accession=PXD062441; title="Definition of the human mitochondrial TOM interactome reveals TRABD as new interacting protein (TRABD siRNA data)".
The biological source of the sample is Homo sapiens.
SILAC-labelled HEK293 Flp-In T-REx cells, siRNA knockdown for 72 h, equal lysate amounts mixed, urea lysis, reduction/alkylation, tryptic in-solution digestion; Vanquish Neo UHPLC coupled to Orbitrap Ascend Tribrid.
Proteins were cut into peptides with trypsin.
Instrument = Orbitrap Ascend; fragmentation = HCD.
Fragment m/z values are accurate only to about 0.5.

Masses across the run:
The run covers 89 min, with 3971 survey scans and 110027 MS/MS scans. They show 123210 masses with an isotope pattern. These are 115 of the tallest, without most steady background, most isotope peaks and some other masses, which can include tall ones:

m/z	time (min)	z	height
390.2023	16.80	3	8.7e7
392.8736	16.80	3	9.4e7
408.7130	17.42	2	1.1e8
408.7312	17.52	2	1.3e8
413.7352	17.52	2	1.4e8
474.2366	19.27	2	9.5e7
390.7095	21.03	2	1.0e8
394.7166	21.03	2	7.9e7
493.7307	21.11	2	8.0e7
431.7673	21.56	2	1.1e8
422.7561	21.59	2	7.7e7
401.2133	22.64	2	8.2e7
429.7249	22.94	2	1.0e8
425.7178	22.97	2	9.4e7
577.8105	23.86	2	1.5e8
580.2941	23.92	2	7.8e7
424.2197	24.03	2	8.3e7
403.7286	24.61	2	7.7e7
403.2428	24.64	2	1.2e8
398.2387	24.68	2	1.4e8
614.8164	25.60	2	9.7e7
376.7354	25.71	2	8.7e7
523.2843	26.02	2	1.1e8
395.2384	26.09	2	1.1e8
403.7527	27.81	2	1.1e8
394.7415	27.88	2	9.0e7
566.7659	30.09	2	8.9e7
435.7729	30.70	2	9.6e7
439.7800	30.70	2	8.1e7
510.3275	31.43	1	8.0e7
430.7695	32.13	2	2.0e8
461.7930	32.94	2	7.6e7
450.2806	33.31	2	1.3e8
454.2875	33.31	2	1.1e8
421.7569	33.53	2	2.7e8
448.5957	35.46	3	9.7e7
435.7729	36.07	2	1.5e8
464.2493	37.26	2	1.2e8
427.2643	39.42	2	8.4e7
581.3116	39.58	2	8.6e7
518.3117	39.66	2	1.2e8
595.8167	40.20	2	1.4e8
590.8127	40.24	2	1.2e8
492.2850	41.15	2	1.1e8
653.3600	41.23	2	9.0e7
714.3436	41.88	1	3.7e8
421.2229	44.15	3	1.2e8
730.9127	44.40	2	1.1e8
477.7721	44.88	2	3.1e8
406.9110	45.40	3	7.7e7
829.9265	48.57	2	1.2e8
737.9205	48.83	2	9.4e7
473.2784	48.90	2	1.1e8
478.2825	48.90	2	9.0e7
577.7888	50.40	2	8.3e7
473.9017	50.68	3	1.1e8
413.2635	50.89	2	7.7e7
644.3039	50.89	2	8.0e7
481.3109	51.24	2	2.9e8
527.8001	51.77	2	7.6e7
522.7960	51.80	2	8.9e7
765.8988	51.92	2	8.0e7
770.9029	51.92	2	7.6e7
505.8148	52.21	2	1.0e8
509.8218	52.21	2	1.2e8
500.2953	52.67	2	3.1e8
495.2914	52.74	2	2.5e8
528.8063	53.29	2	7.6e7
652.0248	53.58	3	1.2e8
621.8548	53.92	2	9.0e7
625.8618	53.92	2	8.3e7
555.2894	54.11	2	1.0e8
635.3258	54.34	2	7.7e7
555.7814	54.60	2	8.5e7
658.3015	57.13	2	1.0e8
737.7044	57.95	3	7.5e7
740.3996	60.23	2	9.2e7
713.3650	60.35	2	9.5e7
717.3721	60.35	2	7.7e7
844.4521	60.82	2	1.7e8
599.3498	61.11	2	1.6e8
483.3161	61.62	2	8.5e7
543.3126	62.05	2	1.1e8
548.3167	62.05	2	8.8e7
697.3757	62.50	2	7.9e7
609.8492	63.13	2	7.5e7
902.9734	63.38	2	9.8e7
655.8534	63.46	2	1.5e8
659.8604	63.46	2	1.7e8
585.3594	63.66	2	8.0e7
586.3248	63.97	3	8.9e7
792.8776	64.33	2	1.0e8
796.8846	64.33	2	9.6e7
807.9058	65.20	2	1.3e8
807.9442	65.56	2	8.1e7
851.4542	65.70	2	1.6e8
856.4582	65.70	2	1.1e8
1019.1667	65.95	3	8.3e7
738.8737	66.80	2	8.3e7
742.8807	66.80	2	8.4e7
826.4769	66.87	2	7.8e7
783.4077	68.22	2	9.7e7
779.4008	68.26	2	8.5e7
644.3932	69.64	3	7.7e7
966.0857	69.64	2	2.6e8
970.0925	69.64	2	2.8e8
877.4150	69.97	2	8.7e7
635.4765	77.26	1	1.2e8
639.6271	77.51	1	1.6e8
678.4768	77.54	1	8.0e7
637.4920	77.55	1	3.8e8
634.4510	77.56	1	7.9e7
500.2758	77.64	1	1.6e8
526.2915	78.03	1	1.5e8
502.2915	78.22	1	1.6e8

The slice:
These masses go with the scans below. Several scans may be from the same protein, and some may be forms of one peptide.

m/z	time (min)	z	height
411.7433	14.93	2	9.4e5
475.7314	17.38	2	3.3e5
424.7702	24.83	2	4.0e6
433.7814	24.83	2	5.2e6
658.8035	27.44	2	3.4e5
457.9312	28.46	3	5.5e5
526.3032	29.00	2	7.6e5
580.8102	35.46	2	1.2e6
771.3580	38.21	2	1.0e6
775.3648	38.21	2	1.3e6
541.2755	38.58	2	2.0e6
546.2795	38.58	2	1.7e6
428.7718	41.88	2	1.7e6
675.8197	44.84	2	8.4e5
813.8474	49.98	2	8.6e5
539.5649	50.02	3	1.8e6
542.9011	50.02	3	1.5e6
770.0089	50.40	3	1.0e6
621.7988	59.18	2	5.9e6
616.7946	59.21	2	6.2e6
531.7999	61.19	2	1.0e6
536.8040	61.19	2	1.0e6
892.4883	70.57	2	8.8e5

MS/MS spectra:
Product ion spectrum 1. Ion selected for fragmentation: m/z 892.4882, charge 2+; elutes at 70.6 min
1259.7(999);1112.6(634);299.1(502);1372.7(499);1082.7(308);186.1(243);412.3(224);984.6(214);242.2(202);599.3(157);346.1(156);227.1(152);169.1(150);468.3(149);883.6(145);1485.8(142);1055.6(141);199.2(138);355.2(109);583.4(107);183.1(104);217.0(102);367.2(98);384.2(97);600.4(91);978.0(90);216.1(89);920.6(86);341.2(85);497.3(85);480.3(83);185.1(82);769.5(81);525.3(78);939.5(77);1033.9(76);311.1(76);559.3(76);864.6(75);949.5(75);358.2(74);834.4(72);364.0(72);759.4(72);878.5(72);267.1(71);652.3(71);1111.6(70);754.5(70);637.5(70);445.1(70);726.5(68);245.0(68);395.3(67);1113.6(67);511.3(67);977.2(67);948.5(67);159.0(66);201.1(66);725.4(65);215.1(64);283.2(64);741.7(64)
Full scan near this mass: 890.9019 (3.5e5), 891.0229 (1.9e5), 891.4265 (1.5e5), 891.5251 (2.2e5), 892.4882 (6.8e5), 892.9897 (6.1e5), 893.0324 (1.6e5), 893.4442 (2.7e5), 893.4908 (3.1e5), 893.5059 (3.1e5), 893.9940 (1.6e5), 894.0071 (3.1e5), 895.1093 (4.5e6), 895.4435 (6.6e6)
Best match: GQLLIFGATNWDLIGR(+10.01) (confidence 0.99)
Ions assigned: {"y11": 1259.7, "y10": 1112.6, "b3": 299.1, "y12": 1372.7, "b2": 186.1, "b4": 412.3, "y8": 984.6, "y2": 242.2, "b2-NH3": 169.1, "y4": 468.3, "y13": 1485.8, "y9": 1055.6, "y3": 355.2, "y5": 583.4, "a4": 384.2, "a5": 497.3, "y1": 185.1, "y6": 769.5, "b5": 525.3, "b4-NH3": 395.3, "y10 isotope": 1113.6, "Imm-W": 159.0}

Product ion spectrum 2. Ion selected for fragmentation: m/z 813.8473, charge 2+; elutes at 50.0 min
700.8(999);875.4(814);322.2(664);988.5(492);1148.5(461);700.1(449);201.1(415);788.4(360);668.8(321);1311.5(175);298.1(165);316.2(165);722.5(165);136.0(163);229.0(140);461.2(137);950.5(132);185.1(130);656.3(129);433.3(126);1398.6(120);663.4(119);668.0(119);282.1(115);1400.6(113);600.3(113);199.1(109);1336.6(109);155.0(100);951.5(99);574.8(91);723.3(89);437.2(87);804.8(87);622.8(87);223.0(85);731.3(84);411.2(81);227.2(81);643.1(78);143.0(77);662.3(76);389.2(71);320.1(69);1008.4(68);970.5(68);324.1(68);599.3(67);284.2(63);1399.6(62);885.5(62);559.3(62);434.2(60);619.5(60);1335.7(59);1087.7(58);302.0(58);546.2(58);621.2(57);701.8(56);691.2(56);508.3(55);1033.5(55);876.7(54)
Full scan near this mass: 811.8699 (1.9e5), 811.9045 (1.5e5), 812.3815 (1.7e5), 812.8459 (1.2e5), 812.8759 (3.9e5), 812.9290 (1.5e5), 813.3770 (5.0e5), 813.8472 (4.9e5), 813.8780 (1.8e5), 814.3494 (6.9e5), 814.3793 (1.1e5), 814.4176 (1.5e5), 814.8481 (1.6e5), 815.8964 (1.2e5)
Best match: DLSYC(+57.02)LSGMYDHR(+10.01) (confidence 0.99)
Ions assigned: {"y7": 875.4, "y2": 322.2, "y8": 988.5, "y9": 1148.5, "y11++": 700.1, "a2": 201.1, "y6": 788.4, "y10": 1311.5, "b3-H2O": 298.1, "b3": 316.2, "Imm-Y": 136.0, "b2": 229.0, "b4-H2O": 461.2, "y1": 185.1, "y10++": 656.3, "y11": 1398.6, "y4": 600.3, "y9++": 574.8, "y3": 437.2, "parent-H2O++": 804.8, "y5": 731.3, "y8-H2O": 970.5, "y11 isotope": 1399.6, "b5-H2O": 621.2}

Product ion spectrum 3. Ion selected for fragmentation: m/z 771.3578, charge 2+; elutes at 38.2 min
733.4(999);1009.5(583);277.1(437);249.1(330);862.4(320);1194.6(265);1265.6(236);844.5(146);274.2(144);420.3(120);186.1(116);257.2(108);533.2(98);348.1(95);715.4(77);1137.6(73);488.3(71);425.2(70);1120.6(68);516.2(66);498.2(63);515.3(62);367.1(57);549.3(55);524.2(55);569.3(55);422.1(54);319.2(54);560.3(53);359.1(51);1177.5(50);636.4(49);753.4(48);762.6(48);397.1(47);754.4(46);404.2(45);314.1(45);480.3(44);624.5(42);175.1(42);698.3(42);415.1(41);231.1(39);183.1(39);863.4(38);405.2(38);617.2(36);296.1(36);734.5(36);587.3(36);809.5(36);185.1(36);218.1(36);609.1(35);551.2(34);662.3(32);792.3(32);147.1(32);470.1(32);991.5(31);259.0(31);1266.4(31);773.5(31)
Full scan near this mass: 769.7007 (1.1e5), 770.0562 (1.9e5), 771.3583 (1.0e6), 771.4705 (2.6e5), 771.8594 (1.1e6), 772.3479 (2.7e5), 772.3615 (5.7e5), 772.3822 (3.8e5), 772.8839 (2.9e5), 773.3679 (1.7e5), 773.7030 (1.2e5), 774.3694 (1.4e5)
Best match: FEAGQFEPSETTAK (confidence 0.99)
Ions assigned: {"y7": 733.4, "y9": 1009.5, "b2": 277.1, "a2": 249.1, "y8": 862.4, "y11": 1194.6, "y12": 1265.6, "y8-H2O": 844.5, "y4": 420.3, "b5": 533.2, "b3": 348.1, "y7-H2O": 715.4, "y10": 1137.6, "y10-NH3": 1120.6, "b5-NH3": 516.2, "b5-H2O": 515.3, "y5": 549.3, "y10++": 569.3, "y3": 319.2, "y11-NH3": 1177.5, "y6": 636.4, "parent-H2O++": 762.6, "y8 isotope": 863.4, "y7 isotope": 734.5, "b7": 809.5, "y2": 218.1, "b6-H2O": 662.3, "b7-NH3": 792.3, "y1": 147.1, "y9-H2O": 991.5}

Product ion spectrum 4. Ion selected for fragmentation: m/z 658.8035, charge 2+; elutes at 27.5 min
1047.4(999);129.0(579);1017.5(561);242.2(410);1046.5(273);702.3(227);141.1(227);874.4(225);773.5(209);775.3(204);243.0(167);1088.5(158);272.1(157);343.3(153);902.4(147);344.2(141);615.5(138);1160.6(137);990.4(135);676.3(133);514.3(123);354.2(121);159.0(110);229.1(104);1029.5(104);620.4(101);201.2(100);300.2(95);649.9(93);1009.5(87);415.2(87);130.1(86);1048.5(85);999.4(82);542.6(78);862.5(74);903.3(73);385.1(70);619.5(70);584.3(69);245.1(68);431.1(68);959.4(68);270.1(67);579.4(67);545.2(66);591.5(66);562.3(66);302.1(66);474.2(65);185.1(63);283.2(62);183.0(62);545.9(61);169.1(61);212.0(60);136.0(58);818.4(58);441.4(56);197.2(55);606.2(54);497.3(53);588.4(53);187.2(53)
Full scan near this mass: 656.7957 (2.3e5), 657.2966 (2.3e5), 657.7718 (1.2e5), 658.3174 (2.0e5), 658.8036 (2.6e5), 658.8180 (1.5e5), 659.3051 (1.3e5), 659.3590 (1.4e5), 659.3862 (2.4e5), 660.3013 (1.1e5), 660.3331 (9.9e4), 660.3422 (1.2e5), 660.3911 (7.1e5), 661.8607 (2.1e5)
Best match: LWDEASTC(+57.02)AQK(+8.01) (confidence 0.99)
Ions assigned: {"y9": 1017.5, "y6 or b6": 702.3, "y7": 773.5, "a2": 272.1, "y8": 902.4, "y5 or b5": 615.5, "y4": 514.3, "y3": 354.2, "Imm-W": 159.0, "b2": 300.2, "parent-H2O++": 649.9, "b3": 415.2, "y9-H2O": 999.4, "y8 isotope": 903.3, "y2": 283.2, "y4-NH3": 497.3}

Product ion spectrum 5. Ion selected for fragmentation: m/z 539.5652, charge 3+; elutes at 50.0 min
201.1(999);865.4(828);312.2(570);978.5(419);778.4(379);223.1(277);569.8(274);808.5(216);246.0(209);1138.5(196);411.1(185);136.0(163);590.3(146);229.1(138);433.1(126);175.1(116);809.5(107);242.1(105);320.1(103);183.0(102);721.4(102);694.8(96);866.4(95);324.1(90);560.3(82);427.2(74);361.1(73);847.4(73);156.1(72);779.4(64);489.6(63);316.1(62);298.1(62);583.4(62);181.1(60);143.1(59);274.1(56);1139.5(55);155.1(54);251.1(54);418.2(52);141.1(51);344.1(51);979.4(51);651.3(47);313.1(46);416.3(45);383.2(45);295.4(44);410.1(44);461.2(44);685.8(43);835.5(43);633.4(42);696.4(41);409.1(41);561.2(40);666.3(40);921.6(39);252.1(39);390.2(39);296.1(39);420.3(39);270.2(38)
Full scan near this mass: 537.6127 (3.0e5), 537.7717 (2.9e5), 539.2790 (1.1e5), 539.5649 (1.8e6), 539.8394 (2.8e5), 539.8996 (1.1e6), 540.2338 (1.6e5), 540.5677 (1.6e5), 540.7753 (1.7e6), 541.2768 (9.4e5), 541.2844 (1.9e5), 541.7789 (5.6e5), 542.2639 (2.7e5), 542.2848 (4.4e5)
Against scan 2, the neutral mass is about 10.01 Da lighter. The peaks in common include that scan's b2 and b3. Shifted by that mass: scan 2's y1 to 175.1, y2 to 312.2, y3 to 427.2, y4 to 590.3, y5 to 721.4.
Best match: DLSYC(+57.02)LSGMYDHR (confidence 0.99)
Ions assigned: {"a2": 201.1, "y7": 865.4, "y2": 312.2, "y8": 978.5, "y6": 778.4, "y9++": 569.8, "y9": 1138.5, "b7-H2O++": 411.1, "Imm-Y": 136.0, "y4": 590.3, "b2": 229.1, "y7++": 433.1, "y1": 175.1, "y5": 721.4, "y11++": 694.8, "y7 isotope": 866.4, "y3": 427.2, "y7-H2O": 847.4, "y6 isotope": 779.4, "b3": 316.1, "b3-H2O": 298.1, "y9 isotope": 1139.5, "y8 isotope": 979.4, "y10++": 651.3, "b4-H2O": 461.2, "y11-H2O++": 685.8, "b7++": 420.3}

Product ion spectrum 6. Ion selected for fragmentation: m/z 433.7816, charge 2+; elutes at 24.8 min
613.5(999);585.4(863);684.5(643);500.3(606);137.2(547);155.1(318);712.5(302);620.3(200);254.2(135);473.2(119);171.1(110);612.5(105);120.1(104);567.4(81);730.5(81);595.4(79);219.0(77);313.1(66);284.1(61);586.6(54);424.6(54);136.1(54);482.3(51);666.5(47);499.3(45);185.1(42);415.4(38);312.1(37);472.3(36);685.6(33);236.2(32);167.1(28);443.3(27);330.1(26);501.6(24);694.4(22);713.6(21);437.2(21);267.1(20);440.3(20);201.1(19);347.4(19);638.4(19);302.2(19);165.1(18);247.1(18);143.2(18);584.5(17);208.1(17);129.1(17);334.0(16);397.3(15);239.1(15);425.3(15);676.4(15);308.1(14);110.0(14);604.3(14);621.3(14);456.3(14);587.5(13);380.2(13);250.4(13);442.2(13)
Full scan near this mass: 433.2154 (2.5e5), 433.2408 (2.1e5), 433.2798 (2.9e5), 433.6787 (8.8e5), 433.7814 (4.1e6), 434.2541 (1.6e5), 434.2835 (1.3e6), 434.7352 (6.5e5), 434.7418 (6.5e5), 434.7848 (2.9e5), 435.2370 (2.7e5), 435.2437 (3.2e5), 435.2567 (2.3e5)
Best match: R(+10.01)YIGIVK(+8.01) (confidence 0.99)
Ions assigned: {"b5": 613.5, "b4": 500.3, "y1-H2O": 137.2, "y1": 155.1, "b6": 712.5, "y2": 254.2, "b5-H2O": 595.4, "b2-NH3": 313.1, "Imm-Y": 136.1, "b4-H2O": 482.3, "a3": 415.4, "b2-H2O": 312.1, "a4": 472.3, "y2-H2O": 236.2, "b3": 443.3, "b2": 330.1, "b6-H2O": 694.4, "b6 isotope": 713.6}

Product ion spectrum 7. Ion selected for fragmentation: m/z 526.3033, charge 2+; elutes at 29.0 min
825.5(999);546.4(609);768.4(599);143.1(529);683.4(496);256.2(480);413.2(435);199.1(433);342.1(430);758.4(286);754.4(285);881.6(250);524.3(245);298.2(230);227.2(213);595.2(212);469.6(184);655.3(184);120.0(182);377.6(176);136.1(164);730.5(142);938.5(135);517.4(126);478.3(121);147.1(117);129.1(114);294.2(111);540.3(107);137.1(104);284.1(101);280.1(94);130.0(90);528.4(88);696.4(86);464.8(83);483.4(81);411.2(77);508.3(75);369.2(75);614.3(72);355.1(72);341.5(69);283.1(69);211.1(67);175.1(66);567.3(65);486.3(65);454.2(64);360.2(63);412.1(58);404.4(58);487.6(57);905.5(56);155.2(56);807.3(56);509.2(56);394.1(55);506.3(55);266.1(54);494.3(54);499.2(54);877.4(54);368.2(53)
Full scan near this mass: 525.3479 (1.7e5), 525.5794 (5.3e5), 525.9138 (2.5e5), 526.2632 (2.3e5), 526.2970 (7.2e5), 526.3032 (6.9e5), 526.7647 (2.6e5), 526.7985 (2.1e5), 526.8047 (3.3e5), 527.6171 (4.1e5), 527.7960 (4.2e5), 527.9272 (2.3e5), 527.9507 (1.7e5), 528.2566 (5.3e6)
Best match: LGIDVNRHK (confidence 0.80) / LLEKHAQGR (confidence 0.05) / another sequence or form (confidence 0.15)
Different peptides fit this precursor.
Ions assigned for the leading candidate: {"y6": 768.4, "a2": 143.1, "a3": 256.2, "y7": 881.6, "b6-NH3": 595.2, "y8": 938.5, "parent-H2O++": 517.4, "y1": 147.1, "y1-H2O": 129.1, "y2 or b3": 284.1, "b8": 905.5, "a8": 877.4}

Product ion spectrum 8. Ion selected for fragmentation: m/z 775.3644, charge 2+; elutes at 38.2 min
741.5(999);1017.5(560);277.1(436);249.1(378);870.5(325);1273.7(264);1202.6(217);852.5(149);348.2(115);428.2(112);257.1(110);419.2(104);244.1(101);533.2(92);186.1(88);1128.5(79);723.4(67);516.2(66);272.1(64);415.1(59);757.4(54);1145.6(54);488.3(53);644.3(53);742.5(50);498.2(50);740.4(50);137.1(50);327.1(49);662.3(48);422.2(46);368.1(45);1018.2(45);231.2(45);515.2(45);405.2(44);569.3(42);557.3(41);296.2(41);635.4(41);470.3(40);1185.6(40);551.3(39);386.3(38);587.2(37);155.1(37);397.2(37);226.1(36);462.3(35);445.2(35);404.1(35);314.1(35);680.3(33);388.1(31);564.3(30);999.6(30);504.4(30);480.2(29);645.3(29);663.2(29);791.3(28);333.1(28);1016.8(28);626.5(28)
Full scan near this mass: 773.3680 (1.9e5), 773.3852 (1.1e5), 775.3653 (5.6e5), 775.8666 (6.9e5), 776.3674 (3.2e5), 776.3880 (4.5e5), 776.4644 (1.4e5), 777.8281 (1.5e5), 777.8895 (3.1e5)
Relative to scan 3, this peptide measures about 8.01 Da heavier. Shared peaks include that scan's b2, b3 and b5. Moved by the same mass: that scan's y1 to 155.1, y2 to 226.1, y3 to 327.1, y4 to 428.2, y5 to 557.3.
Best match: FEAGQFEPSETTAK(+8.01) (confidence 0.99)
Ions assigned: {"y7": 741.5, "y9": 1017.5, "b2": 277.1, "a2": 249.1, "y8": 870.5, "y12": 1273.7, "y11": 1202.6, "y8-H2O": 852.5, "b3": 348.2, "y4": 428.2, "b5": 533.2, "y10-NH3": 1128.5, "y7-H2O": 723.4, "b5-NH3": 516.2, "y10": 1145.6, "y6": 644.3, "y7 isotope": 742.5, "y1-H2O": 137.1, "y3": 327.1, "b6-H2O": 662.3, "b5-H2O": 515.2, "b4": 405.2, "y5": 557.3, "y11-NH3": 1185.6, "y1": 155.1, "y2": 226.1, "b6": 680.3, "y6 isotope": 645.3, "b7-H2O": 791.3}

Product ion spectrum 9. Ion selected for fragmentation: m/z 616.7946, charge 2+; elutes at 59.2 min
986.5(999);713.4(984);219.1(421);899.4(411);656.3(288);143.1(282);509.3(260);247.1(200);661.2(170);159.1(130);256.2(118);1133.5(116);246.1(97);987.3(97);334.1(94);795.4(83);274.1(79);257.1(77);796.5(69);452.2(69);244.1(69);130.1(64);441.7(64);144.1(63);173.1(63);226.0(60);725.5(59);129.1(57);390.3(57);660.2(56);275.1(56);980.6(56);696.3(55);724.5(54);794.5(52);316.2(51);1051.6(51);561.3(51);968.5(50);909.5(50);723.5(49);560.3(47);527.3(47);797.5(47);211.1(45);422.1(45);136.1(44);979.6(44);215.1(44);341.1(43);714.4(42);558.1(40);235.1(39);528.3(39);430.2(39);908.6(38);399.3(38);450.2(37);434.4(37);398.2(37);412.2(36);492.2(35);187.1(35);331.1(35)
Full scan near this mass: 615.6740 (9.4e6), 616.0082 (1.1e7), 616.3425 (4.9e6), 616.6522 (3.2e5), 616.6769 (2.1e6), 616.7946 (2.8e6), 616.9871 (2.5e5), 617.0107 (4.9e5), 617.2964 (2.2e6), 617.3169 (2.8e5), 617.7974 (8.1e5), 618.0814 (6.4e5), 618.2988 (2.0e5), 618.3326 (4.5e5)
Best match: VFSWGFGGYGR (confidence 0.99)
Ions assigned: {"y9": 986.5, "y7": 713.4, "a2": 219.1, "y8": 899.4, "y6": 656.3, "y5": 509.3, "b2": 247.1, "Imm-W": 159.1, "y10": 1133.5, "b3": 334.1, "y4": 452.2, "b6": 724.5, "b3-H2O": 316.2, "y9-H2O": 968.5, "Imm-Y": 136.1, "y2-NH3": 215.1, "y7 isotope": 714.4, "y8++": 450.2}

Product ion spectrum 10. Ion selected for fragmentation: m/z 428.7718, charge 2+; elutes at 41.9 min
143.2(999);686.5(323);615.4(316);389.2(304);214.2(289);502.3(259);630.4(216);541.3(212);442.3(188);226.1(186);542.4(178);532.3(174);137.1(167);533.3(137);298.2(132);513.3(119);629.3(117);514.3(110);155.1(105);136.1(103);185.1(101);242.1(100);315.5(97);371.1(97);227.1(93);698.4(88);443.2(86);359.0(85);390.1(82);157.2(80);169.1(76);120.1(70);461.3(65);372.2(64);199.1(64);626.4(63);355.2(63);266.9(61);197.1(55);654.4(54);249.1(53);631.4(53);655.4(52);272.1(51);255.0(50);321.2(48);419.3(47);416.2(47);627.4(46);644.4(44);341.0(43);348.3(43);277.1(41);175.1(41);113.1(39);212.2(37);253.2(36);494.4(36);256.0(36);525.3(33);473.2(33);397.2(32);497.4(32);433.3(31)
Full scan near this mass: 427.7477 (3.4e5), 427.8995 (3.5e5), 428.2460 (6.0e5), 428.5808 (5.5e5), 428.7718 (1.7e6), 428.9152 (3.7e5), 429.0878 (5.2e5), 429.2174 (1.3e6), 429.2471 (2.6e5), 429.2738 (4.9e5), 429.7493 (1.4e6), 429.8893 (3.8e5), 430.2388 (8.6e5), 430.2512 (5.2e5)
Best match: LIQFISK(+8.01) (confidence 0.98)
Ions assigned: {"b5": 615.4, "y4 or b4": 502.3, "y5": 630.4, "y1-H2O": 137.1, "y1": 155.1, "y2": 242.1, "Imm-F": 120.1, "a2": 199.1, "y5 isotope": 631.4}

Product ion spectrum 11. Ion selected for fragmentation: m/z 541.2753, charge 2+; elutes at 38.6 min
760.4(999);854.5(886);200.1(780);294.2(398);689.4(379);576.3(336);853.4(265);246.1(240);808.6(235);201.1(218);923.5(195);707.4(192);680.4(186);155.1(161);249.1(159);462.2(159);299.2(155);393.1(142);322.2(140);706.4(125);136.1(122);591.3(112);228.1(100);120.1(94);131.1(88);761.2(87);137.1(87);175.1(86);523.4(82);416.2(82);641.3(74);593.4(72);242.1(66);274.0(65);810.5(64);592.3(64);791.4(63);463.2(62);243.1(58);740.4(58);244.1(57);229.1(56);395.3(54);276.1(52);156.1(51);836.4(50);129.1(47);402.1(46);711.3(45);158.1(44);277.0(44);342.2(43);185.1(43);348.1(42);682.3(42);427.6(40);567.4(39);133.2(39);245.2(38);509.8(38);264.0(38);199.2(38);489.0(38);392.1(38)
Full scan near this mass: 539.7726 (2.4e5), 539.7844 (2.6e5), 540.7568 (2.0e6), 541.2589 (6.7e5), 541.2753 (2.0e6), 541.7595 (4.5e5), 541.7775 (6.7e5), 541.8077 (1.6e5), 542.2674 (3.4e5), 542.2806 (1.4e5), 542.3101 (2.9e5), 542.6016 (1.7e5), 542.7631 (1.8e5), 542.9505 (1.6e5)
Best match: C(+57.02)LQSGTLFR (confidence 0.98)
Ions assigned: {"b7": 760.4, "a2": 246.1, "y7": 808.6, "y6": 680.4, "y2": 322.2, "Imm-F": 120.1, "y1": 175.1, "y5": 593.4, "b2": 274.0, "y7-NH3": 791.4, "b3": 402.1, "y1-NH3": 158.1, "a1": 133.2}

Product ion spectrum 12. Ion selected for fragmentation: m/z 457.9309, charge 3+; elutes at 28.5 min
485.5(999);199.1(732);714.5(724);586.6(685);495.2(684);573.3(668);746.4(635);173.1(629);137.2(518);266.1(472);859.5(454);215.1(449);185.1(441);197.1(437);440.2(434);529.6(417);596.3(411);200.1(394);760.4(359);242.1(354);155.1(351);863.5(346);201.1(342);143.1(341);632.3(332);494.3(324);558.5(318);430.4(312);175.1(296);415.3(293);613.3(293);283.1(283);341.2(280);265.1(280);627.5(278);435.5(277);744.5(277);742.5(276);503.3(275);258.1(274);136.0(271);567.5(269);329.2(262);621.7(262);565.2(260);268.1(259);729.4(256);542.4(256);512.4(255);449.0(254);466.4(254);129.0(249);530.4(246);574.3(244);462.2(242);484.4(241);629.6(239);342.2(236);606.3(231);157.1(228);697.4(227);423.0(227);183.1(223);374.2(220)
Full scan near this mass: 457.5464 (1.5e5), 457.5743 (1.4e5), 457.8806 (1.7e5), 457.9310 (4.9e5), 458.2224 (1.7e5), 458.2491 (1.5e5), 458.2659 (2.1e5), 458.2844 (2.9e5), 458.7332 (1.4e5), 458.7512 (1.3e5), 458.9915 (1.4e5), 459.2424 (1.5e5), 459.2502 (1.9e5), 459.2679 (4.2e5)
Best match: LLSGLQEK(+8.01)PDQK(+8.01) (confidence 0.99)
Ions assigned: {"a2": 199.1, "y4": 495.2, "y10++": 573.3, "y1-H2O": 137.2, "y9++": 529.6, "y6": 760.4, "y1": 155.1, "y5-H2O": 613.3, "y2": 283.1, "y2-H2O": 265.1, "b5": 484.4}

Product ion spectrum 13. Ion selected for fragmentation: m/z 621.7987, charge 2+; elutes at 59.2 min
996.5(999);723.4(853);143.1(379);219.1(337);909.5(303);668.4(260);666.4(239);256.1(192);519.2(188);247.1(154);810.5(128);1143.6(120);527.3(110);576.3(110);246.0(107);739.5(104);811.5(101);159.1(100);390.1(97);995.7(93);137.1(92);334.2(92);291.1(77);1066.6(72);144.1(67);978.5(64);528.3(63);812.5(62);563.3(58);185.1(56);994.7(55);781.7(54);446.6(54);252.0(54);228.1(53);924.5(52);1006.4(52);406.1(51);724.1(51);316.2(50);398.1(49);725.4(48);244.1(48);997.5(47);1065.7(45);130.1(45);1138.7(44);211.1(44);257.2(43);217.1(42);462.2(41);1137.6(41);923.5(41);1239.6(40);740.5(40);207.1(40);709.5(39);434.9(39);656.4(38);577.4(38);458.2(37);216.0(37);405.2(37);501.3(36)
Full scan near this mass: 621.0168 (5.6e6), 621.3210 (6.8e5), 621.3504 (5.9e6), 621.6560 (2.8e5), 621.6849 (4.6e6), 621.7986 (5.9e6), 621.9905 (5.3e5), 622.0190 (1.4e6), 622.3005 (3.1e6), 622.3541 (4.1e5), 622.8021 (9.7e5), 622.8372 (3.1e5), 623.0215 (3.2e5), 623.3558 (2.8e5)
Against scan 9, the neutral mass is about 10.01 Da heavier. Recurring here: scan 9's b2 and b3. Shifted by that mass: that scan's y4 to 462.2, y5 to 519.2, y6 to 666.4, y7 to 723.4, y8 to 909.5.
Best match: VFSWGFGGYGR(+10.01) (confidence 0.99)
Ions assigned: {"y9": 996.5, "y7": 723.4, "a2": 219.1, "y8": 909.5, "y6": 666.4, "y5": 519.2, "b2": 247.1, "a8": 810.5, "y10": 1143.6, "Imm-W": 159.1, "b3": 334.2, "y9-H2O": 978.5, "y1": 185.1, "b3-H2O": 316.2, "y9 isotope": 997.5, "y4": 462.2, "y3": 405.2, "y5-H2O": 501.3}

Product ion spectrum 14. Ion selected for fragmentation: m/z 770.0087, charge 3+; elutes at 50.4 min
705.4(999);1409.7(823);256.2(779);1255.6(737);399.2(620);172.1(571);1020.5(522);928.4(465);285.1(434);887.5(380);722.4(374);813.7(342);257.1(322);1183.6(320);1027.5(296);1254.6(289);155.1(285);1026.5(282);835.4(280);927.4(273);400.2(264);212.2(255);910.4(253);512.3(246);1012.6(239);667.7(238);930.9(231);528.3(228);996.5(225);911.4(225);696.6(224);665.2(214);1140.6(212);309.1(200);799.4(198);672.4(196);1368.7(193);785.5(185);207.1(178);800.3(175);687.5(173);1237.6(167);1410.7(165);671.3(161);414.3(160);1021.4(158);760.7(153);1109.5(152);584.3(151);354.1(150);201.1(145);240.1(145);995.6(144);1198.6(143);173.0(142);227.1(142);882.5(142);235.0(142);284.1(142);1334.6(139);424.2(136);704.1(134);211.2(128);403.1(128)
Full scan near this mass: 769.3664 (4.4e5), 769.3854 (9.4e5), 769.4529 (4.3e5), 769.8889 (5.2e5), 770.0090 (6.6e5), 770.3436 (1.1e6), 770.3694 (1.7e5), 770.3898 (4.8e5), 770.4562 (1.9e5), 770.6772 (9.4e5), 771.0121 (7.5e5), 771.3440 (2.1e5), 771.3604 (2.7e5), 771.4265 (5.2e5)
Best match: GNLYSFGC(+57.02)PEYGQLGHNSDGK(+8.01) (confidence 0.99)
Ions assigned: {"y13++": 705.4, "y13": 1409.7, "b2": 172.1, "y10": 1020.5, "b3": 285.1, "y16++": 887.5, "y7": 722.4, "y15++": 813.7, "y11": 1183.6, "y1 or b2-NH3": 155.1, "y8": 835.4, "y2": 212.2, "y18++": 1012.6, "y17++": 930.9, "y5": 528.3, "b9": 996.5, "y3-H2O": 309.1, "y14++": 785.5, "y13 isotope": 1410.7, "y4": 414.3, "y10 isotope": 1021.4}

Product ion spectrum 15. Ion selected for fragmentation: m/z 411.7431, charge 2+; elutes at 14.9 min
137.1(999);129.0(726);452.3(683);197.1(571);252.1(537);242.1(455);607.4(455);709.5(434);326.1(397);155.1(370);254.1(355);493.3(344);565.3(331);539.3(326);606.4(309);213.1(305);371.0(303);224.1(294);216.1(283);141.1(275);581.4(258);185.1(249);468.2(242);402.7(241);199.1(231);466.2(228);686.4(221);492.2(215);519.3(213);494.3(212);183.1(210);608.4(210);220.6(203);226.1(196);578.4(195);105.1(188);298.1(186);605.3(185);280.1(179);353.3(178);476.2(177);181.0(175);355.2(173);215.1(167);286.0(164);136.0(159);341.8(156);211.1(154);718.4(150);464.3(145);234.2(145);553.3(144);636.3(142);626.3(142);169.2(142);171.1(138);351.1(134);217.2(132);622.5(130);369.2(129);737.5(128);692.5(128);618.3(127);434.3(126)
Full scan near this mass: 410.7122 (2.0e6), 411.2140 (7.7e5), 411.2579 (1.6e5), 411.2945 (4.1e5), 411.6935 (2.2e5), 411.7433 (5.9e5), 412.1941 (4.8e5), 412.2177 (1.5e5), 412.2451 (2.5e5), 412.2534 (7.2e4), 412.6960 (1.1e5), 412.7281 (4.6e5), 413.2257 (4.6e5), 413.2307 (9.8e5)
Best match: IQLPSEK(+8.01) (confidence 0.99)
Ions assigned: {"y1-H2O": 137.1, "b4": 452.3, "b2": 242.1, "y6": 709.5, "y1": 155.1, "b5": 539.3, "b2-H2O": 224.1, "y5": 581.4, "y4": 468.2, "parent-H2O++": 402.7, "b3": 355.2, "b4-H2O": 434.3}

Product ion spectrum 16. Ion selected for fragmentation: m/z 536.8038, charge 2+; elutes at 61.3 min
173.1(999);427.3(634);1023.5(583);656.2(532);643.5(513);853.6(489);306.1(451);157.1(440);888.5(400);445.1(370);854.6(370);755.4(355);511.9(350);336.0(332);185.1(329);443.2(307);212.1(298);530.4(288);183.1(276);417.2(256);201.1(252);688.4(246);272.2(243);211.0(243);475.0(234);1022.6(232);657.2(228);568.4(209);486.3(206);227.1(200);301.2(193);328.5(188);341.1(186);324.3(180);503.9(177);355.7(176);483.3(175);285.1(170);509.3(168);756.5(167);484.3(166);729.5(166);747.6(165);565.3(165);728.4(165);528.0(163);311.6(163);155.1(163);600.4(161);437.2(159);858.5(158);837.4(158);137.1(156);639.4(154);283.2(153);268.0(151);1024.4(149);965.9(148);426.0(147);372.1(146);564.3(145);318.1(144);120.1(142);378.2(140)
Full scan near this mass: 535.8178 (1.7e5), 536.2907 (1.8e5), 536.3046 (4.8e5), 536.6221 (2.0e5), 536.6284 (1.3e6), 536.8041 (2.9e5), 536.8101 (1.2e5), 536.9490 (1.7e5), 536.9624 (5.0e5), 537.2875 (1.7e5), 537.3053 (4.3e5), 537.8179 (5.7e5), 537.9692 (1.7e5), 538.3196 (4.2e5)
Best match: ALSIFNELR(+10.01) (confidence 0.95)
Ions assigned: {"y3": 427.3, "a2": 157.1, "y7": 888.5, "y7++": 445.1, "y1 or b2": 185.1, "y5": 688.4, "b3": 272.2, "parent-H2O++": 528.0, "Imm-F": 120.1}

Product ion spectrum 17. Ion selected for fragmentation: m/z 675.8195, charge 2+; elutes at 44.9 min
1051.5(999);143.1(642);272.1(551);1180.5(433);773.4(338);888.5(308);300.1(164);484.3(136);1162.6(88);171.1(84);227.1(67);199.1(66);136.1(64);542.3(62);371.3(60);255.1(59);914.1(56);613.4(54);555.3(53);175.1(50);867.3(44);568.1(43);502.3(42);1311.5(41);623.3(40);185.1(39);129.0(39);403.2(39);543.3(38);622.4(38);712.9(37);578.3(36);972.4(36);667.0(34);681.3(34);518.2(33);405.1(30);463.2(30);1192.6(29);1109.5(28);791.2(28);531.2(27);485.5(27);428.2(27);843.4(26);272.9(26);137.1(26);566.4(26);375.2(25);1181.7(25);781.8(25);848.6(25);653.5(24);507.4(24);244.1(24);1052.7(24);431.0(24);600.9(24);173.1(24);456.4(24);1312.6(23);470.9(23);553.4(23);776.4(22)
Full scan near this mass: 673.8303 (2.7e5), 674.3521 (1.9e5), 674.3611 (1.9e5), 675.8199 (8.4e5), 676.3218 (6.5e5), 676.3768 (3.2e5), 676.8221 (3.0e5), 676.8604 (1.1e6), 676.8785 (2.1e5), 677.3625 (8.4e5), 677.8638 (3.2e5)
Best match: (+57.02)-IEYDC(+57.02)ELVPR (confidence 0.85) / another sequence or form (confidence 0.15)
Ions assigned: {"y8": 1051.5, "a1": 143.1, "y2 or a2": 272.1, "y9": 1180.5, "y6": 773.4, "y7": 888.5, "b2": 300.1, "y4": 484.3, "y9-H2O": 1162.6, "b1": 171.1, "Imm-Y": 136.1, "y3": 371.3, "y2-NH3": 255.1, "y5": 613.4, "y1": 175.1, "b6": 867.3, "b4": 578.3, "parent-H2O++": 667.0, "b3": 463.2, "y4 isotope": 485.5, "y9 isotope": 1181.7}

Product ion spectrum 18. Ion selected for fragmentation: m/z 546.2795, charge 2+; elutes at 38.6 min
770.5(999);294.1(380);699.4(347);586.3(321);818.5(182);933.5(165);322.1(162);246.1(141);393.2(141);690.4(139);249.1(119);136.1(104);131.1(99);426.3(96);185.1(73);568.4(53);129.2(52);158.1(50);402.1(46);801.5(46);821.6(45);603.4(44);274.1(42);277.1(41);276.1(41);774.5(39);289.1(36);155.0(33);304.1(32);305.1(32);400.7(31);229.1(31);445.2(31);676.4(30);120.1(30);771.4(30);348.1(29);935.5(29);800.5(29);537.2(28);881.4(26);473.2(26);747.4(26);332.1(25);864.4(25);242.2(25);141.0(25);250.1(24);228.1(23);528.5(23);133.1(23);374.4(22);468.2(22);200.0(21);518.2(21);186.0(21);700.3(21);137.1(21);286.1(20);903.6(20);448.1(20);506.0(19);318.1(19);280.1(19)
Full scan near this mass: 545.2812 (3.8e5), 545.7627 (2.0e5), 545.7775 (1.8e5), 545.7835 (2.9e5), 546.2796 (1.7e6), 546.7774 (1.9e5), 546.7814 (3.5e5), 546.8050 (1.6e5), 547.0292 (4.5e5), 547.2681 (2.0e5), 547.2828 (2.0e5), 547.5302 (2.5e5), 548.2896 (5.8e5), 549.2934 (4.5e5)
Against scan 11, the neutral mass is about 10.01 Da heavier. Shared peaks include that scan's b2. Shifted by that mass: scan 11's y1 to 185.1, y5 to 603.4, y6 to 690.4, y7 to 818.5.
Best match: C(+57.02)LQSGTLFR(+10.01) (confidence 0.99)
Ions assigned: {"y5-NH3": 586.3, "y7": 818.5, "a2": 246.1, "y6": 690.4, "y1": 185.1, "y7-NH3": 801.5, "y5": 603.4, "b2": 274.1, "Imm-F": 120.1, "y7-H2O": 800.5, "a1": 133.1, "a5": 518.2}

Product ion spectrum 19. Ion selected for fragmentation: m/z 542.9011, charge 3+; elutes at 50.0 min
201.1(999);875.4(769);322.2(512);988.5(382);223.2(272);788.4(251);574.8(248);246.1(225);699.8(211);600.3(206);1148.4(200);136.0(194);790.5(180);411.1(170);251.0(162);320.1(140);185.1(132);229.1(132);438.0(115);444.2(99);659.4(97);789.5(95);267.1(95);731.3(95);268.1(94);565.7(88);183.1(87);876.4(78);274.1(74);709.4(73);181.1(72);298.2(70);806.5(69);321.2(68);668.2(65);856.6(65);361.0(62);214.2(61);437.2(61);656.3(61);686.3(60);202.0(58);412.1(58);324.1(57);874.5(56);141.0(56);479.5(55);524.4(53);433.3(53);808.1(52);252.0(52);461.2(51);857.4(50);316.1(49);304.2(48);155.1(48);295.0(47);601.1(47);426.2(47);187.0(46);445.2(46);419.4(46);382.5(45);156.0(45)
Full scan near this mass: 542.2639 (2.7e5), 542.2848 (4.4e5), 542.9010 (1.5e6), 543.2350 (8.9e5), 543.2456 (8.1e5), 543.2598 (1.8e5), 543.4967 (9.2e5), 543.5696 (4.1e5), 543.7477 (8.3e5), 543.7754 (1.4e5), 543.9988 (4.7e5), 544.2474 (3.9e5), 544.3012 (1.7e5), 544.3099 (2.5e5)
Same neutral mass as scan 2, in a different charge state and at about the same time. The peaks in common include scan 2's y5, y6, y7, y8, y9, y9++, y10++ and y11++.
Best match: DLSYC(+57.02)LSGMYDHR(+10.01) (confidence 0.99)
Ions assigned: {"a2": 201.1, "y7": 875.4, "y2": 322.2, "y8": 988.5, "y6": 788.4, "y9++": 574.8, "y11++": 699.8, "y4": 600.3, "y9": 1148.4, "Imm-Y": 136.0, "b7-H2O++": 411.1, "b5++": 320.1, "y1": 185.1, "b2": 229.1, "y10+++ or y7++": 438.0, "y6 isotope": 789.5, "y5": 731.3, "y9-H2O++": 565.7, "y7 isotope": 876.4, "b3-H2O": 298.2, "y3": 437.2, "y10++": 656.3, "b4-H2O": 461.2, "b3": 316.1, "y2-H2O": 304.2, "y4 isotope": 601.1}

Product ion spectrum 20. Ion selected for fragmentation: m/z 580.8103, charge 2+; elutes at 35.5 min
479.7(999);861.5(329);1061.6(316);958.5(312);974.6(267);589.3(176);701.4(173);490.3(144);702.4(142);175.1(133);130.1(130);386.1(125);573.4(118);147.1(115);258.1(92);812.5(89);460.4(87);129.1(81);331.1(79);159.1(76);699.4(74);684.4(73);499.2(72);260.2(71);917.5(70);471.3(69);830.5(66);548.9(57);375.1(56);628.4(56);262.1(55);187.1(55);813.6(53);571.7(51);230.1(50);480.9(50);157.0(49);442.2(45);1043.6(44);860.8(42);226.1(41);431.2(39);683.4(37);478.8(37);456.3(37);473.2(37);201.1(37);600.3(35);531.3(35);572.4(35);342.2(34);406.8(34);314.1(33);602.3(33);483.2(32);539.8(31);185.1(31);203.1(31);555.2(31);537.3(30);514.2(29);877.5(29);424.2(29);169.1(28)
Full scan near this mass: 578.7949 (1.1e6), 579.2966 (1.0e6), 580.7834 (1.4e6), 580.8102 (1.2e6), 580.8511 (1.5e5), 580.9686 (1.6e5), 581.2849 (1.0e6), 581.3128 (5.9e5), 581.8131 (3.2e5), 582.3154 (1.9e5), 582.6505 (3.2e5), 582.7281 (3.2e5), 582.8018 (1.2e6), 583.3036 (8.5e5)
Best match: VSGSQIVDIDK (confidence 0.99)
Ions assigned: {"y10": 1061.6, "y9": 974.6, "y5": 589.3, "y4": 490.3, "y6": 702.4, "y1-NH3": 130.1, "y1": 147.1, "y7-H2O": 812.5, "y1-H2O": 129.1, "b4": 331.1, "a2": 159.1, "y6-H2O": 684.4, "y8": 917.5, "y7": 830.5, "y3": 375.1, "y2": 262.1, "b2": 187.1, "y7-H2O isotope": 813.6, "b5-NH3": 442.2, "y10-H2O": 1043.6, "b3-H2O": 226.1, "y4-NH3": 473.2, "y10++": 531.3, "b2-H2O": 169.1}

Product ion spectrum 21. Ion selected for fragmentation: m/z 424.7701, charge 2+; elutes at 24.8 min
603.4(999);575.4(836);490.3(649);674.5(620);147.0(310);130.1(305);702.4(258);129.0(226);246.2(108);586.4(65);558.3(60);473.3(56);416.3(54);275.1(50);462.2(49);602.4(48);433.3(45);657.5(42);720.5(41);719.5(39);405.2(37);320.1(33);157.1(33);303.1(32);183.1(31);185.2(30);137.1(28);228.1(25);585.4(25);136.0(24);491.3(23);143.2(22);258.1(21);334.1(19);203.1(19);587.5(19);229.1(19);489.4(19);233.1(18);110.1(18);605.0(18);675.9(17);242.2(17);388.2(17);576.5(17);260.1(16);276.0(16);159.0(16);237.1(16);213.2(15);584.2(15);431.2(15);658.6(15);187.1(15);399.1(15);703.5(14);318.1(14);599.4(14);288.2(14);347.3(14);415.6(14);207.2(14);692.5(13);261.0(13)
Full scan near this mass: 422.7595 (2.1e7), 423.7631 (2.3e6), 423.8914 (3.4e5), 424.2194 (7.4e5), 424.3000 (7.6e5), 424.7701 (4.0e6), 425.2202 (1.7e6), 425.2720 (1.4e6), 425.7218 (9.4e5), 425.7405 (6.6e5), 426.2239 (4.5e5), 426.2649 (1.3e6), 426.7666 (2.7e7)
Best match: RYIGIVK (confidence 0.99)
Ions assigned: {"b5": 603.4, "b4": 490.3, "y1": 147.0, "y1-NH3": 130.1, "b6": 702.4, "a1 or y1-H2O": 129.0, "y2": 246.2, "b5-NH3": 586.4, "b4-NH3": 473.3, "b3": 433.3, "a3": 405.2, "b2": 320.1, "b2-NH3": 303.1, "y2-H2O": 228.1, "b5-H2O": 585.4, "Imm-Y": 136.0, "b4 isotope": 491.3, "b5-NH3 isotope": 587.5, "b6 isotope": 703.5}

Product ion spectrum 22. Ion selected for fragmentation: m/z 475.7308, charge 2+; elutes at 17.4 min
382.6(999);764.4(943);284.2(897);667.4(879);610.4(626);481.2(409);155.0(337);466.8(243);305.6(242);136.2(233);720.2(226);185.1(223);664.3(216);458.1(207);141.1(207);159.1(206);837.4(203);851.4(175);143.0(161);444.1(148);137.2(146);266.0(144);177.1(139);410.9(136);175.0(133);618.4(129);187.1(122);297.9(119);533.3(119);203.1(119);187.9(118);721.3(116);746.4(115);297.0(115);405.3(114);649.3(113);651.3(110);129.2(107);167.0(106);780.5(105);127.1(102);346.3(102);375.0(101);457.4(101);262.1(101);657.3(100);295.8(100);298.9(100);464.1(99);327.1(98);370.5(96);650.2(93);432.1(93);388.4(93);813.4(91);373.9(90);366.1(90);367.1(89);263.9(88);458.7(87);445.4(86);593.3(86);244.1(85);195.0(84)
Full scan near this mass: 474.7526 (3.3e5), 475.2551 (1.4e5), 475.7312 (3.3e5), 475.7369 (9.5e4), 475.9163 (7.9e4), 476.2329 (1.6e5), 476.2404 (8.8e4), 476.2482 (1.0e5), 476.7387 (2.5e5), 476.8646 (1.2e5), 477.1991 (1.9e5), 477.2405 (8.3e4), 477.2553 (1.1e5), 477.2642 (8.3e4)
Best match: GEPGPNDVR(+10.01) (confidence 0.99)
Ions assigned: {"y7++": 382.6, "y7": 764.4, "b3 or y2": 284.2, "y6": 667.4, "y5": 610.4, "parent-H2O++": 466.8, "y1": 185.1, "a2": 159.1, "b2": 187.1, "y7-H2O": 746.4, "b7-H2O or y6-H2O": 649.3, "y5-NH3": 593.3}

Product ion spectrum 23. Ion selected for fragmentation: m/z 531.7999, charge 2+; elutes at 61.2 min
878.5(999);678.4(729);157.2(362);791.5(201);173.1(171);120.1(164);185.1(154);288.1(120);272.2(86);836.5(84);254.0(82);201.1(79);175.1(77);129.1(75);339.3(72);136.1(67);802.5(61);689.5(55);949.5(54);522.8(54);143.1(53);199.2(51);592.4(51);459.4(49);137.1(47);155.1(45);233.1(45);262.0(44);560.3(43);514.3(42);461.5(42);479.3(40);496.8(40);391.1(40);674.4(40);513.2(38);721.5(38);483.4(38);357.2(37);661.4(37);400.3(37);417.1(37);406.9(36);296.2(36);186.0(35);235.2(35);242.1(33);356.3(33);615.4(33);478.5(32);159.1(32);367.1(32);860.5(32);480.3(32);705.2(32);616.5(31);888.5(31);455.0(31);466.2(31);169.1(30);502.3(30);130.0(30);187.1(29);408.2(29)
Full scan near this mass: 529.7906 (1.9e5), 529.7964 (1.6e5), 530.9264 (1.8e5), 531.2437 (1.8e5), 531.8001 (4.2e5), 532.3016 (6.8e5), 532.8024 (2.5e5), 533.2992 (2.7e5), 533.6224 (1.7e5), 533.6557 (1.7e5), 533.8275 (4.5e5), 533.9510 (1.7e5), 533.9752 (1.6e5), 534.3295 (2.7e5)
Against scan 16, this peptide measures about 10.01 Da lighter. Recurring here: that scan's b3. Shifted by that mass: scan 16's y3 to 417.1, y5 to 678.4, y7 to 878.5.
Best match: ALSIFNELR (confidence 0.99)
Ions assigned: {"y7": 878.5, "y5": 678.4, "a2": 157.2, "y6": 791.5, "Imm-F": 120.1, "b2": 185.1, "y2": 288.1, "b3": 272.2, "b3-H2O": 254.0, "y1": 175.1, "y4-H2O": 513.2, "y5-NH3": 661.4, "y3": 417.1, "b8": 888.5}

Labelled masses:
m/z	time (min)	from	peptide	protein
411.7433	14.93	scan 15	IQLPSEK(+8.01)	GABARAPL2
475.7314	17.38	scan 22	GEPGPNDVR(+10.01)	LARP1
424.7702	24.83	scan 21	RYIGIVK	HNRNPF
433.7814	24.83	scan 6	R(+10.01)YIGIVK(+8.01)	HNRNPF
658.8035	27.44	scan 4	LWDEASTC(+57.02)AQK(+8.01)	CDC23
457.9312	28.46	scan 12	LLSGLQEK(+8.01)PDQK(+8.01)	SYMPK
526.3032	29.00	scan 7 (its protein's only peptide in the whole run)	LGIDVNRHK (uncertain)	STRIP2, if the peptide is right (rests on one peptide)
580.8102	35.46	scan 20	VSGSQIVDIDK	GABARAPL2
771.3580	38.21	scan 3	FEAGQFEPSETTAK	COA6
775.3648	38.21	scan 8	FEAGQFEPSETTAK(+8.01)	COA6
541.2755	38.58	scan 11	C(+57.02)LQSGTLFR	CAPN1
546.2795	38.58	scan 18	C(+57.02)LQSGTLFR(+10.01)	CAPN1
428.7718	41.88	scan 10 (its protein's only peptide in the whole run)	LIQFISK(+8.01)	PCNX4 (rests on one peptide)
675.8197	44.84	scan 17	(+57.02)-IEYDC(+57.02)ELVPR	RCC2
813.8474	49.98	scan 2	DLSYC(+57.02)LSGMYDHR(+10.01)	HNRNPF
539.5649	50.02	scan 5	DLSYC(+57.02)LSGMYDHR	HNRNPF
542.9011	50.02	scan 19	DLSYC(+57.02)LSGMYDHR(+10.01)	HNRNPF
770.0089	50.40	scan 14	GNLYSFGC(+57.02)PEYGQLGHNSDGK(+8.01)	RCC2
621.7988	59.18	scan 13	VFSWGFGGYGR(+10.01)	RCC2
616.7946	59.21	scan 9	VFSWGFGGYGR	RCC2
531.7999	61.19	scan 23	ALSIFNELR	CDC23
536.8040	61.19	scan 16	ALSIFNELR(+10.01)	CDC23
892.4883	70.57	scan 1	GQLLIFGATNWDLIGR(+10.01)	RCC2

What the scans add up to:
- Scans 1, 9, 13, 14 and 17: 4 peptides of Protein RCC2 (RCC2, Q9P258). These scans cover residues 104-119, 273-293, 301-310 and 351-361 of its 522 residues.
- Scans 2, 5, 6, 19 and 21: 2 peptides of Heterogeneous nuclear ribonucleoprotein F (HNRNPF, P52597). These scans cover residues 218-224 and 263-275 of its 415 residues.
- Scans 4, 16 and 23: 2 peptides of Cell division cycle protein 23 homolog (CDC23, Q9UJX2). These scans cover residues 282-290 and 525-535 of its 597 residues.
- Scans 15 and 20: 2 peptides of Gamma-aminobutyric acid receptor-associated protein-like 2 (GABARAPL2, P60520). These scans cover residues 36-46 and 68-74 of its 117 residues.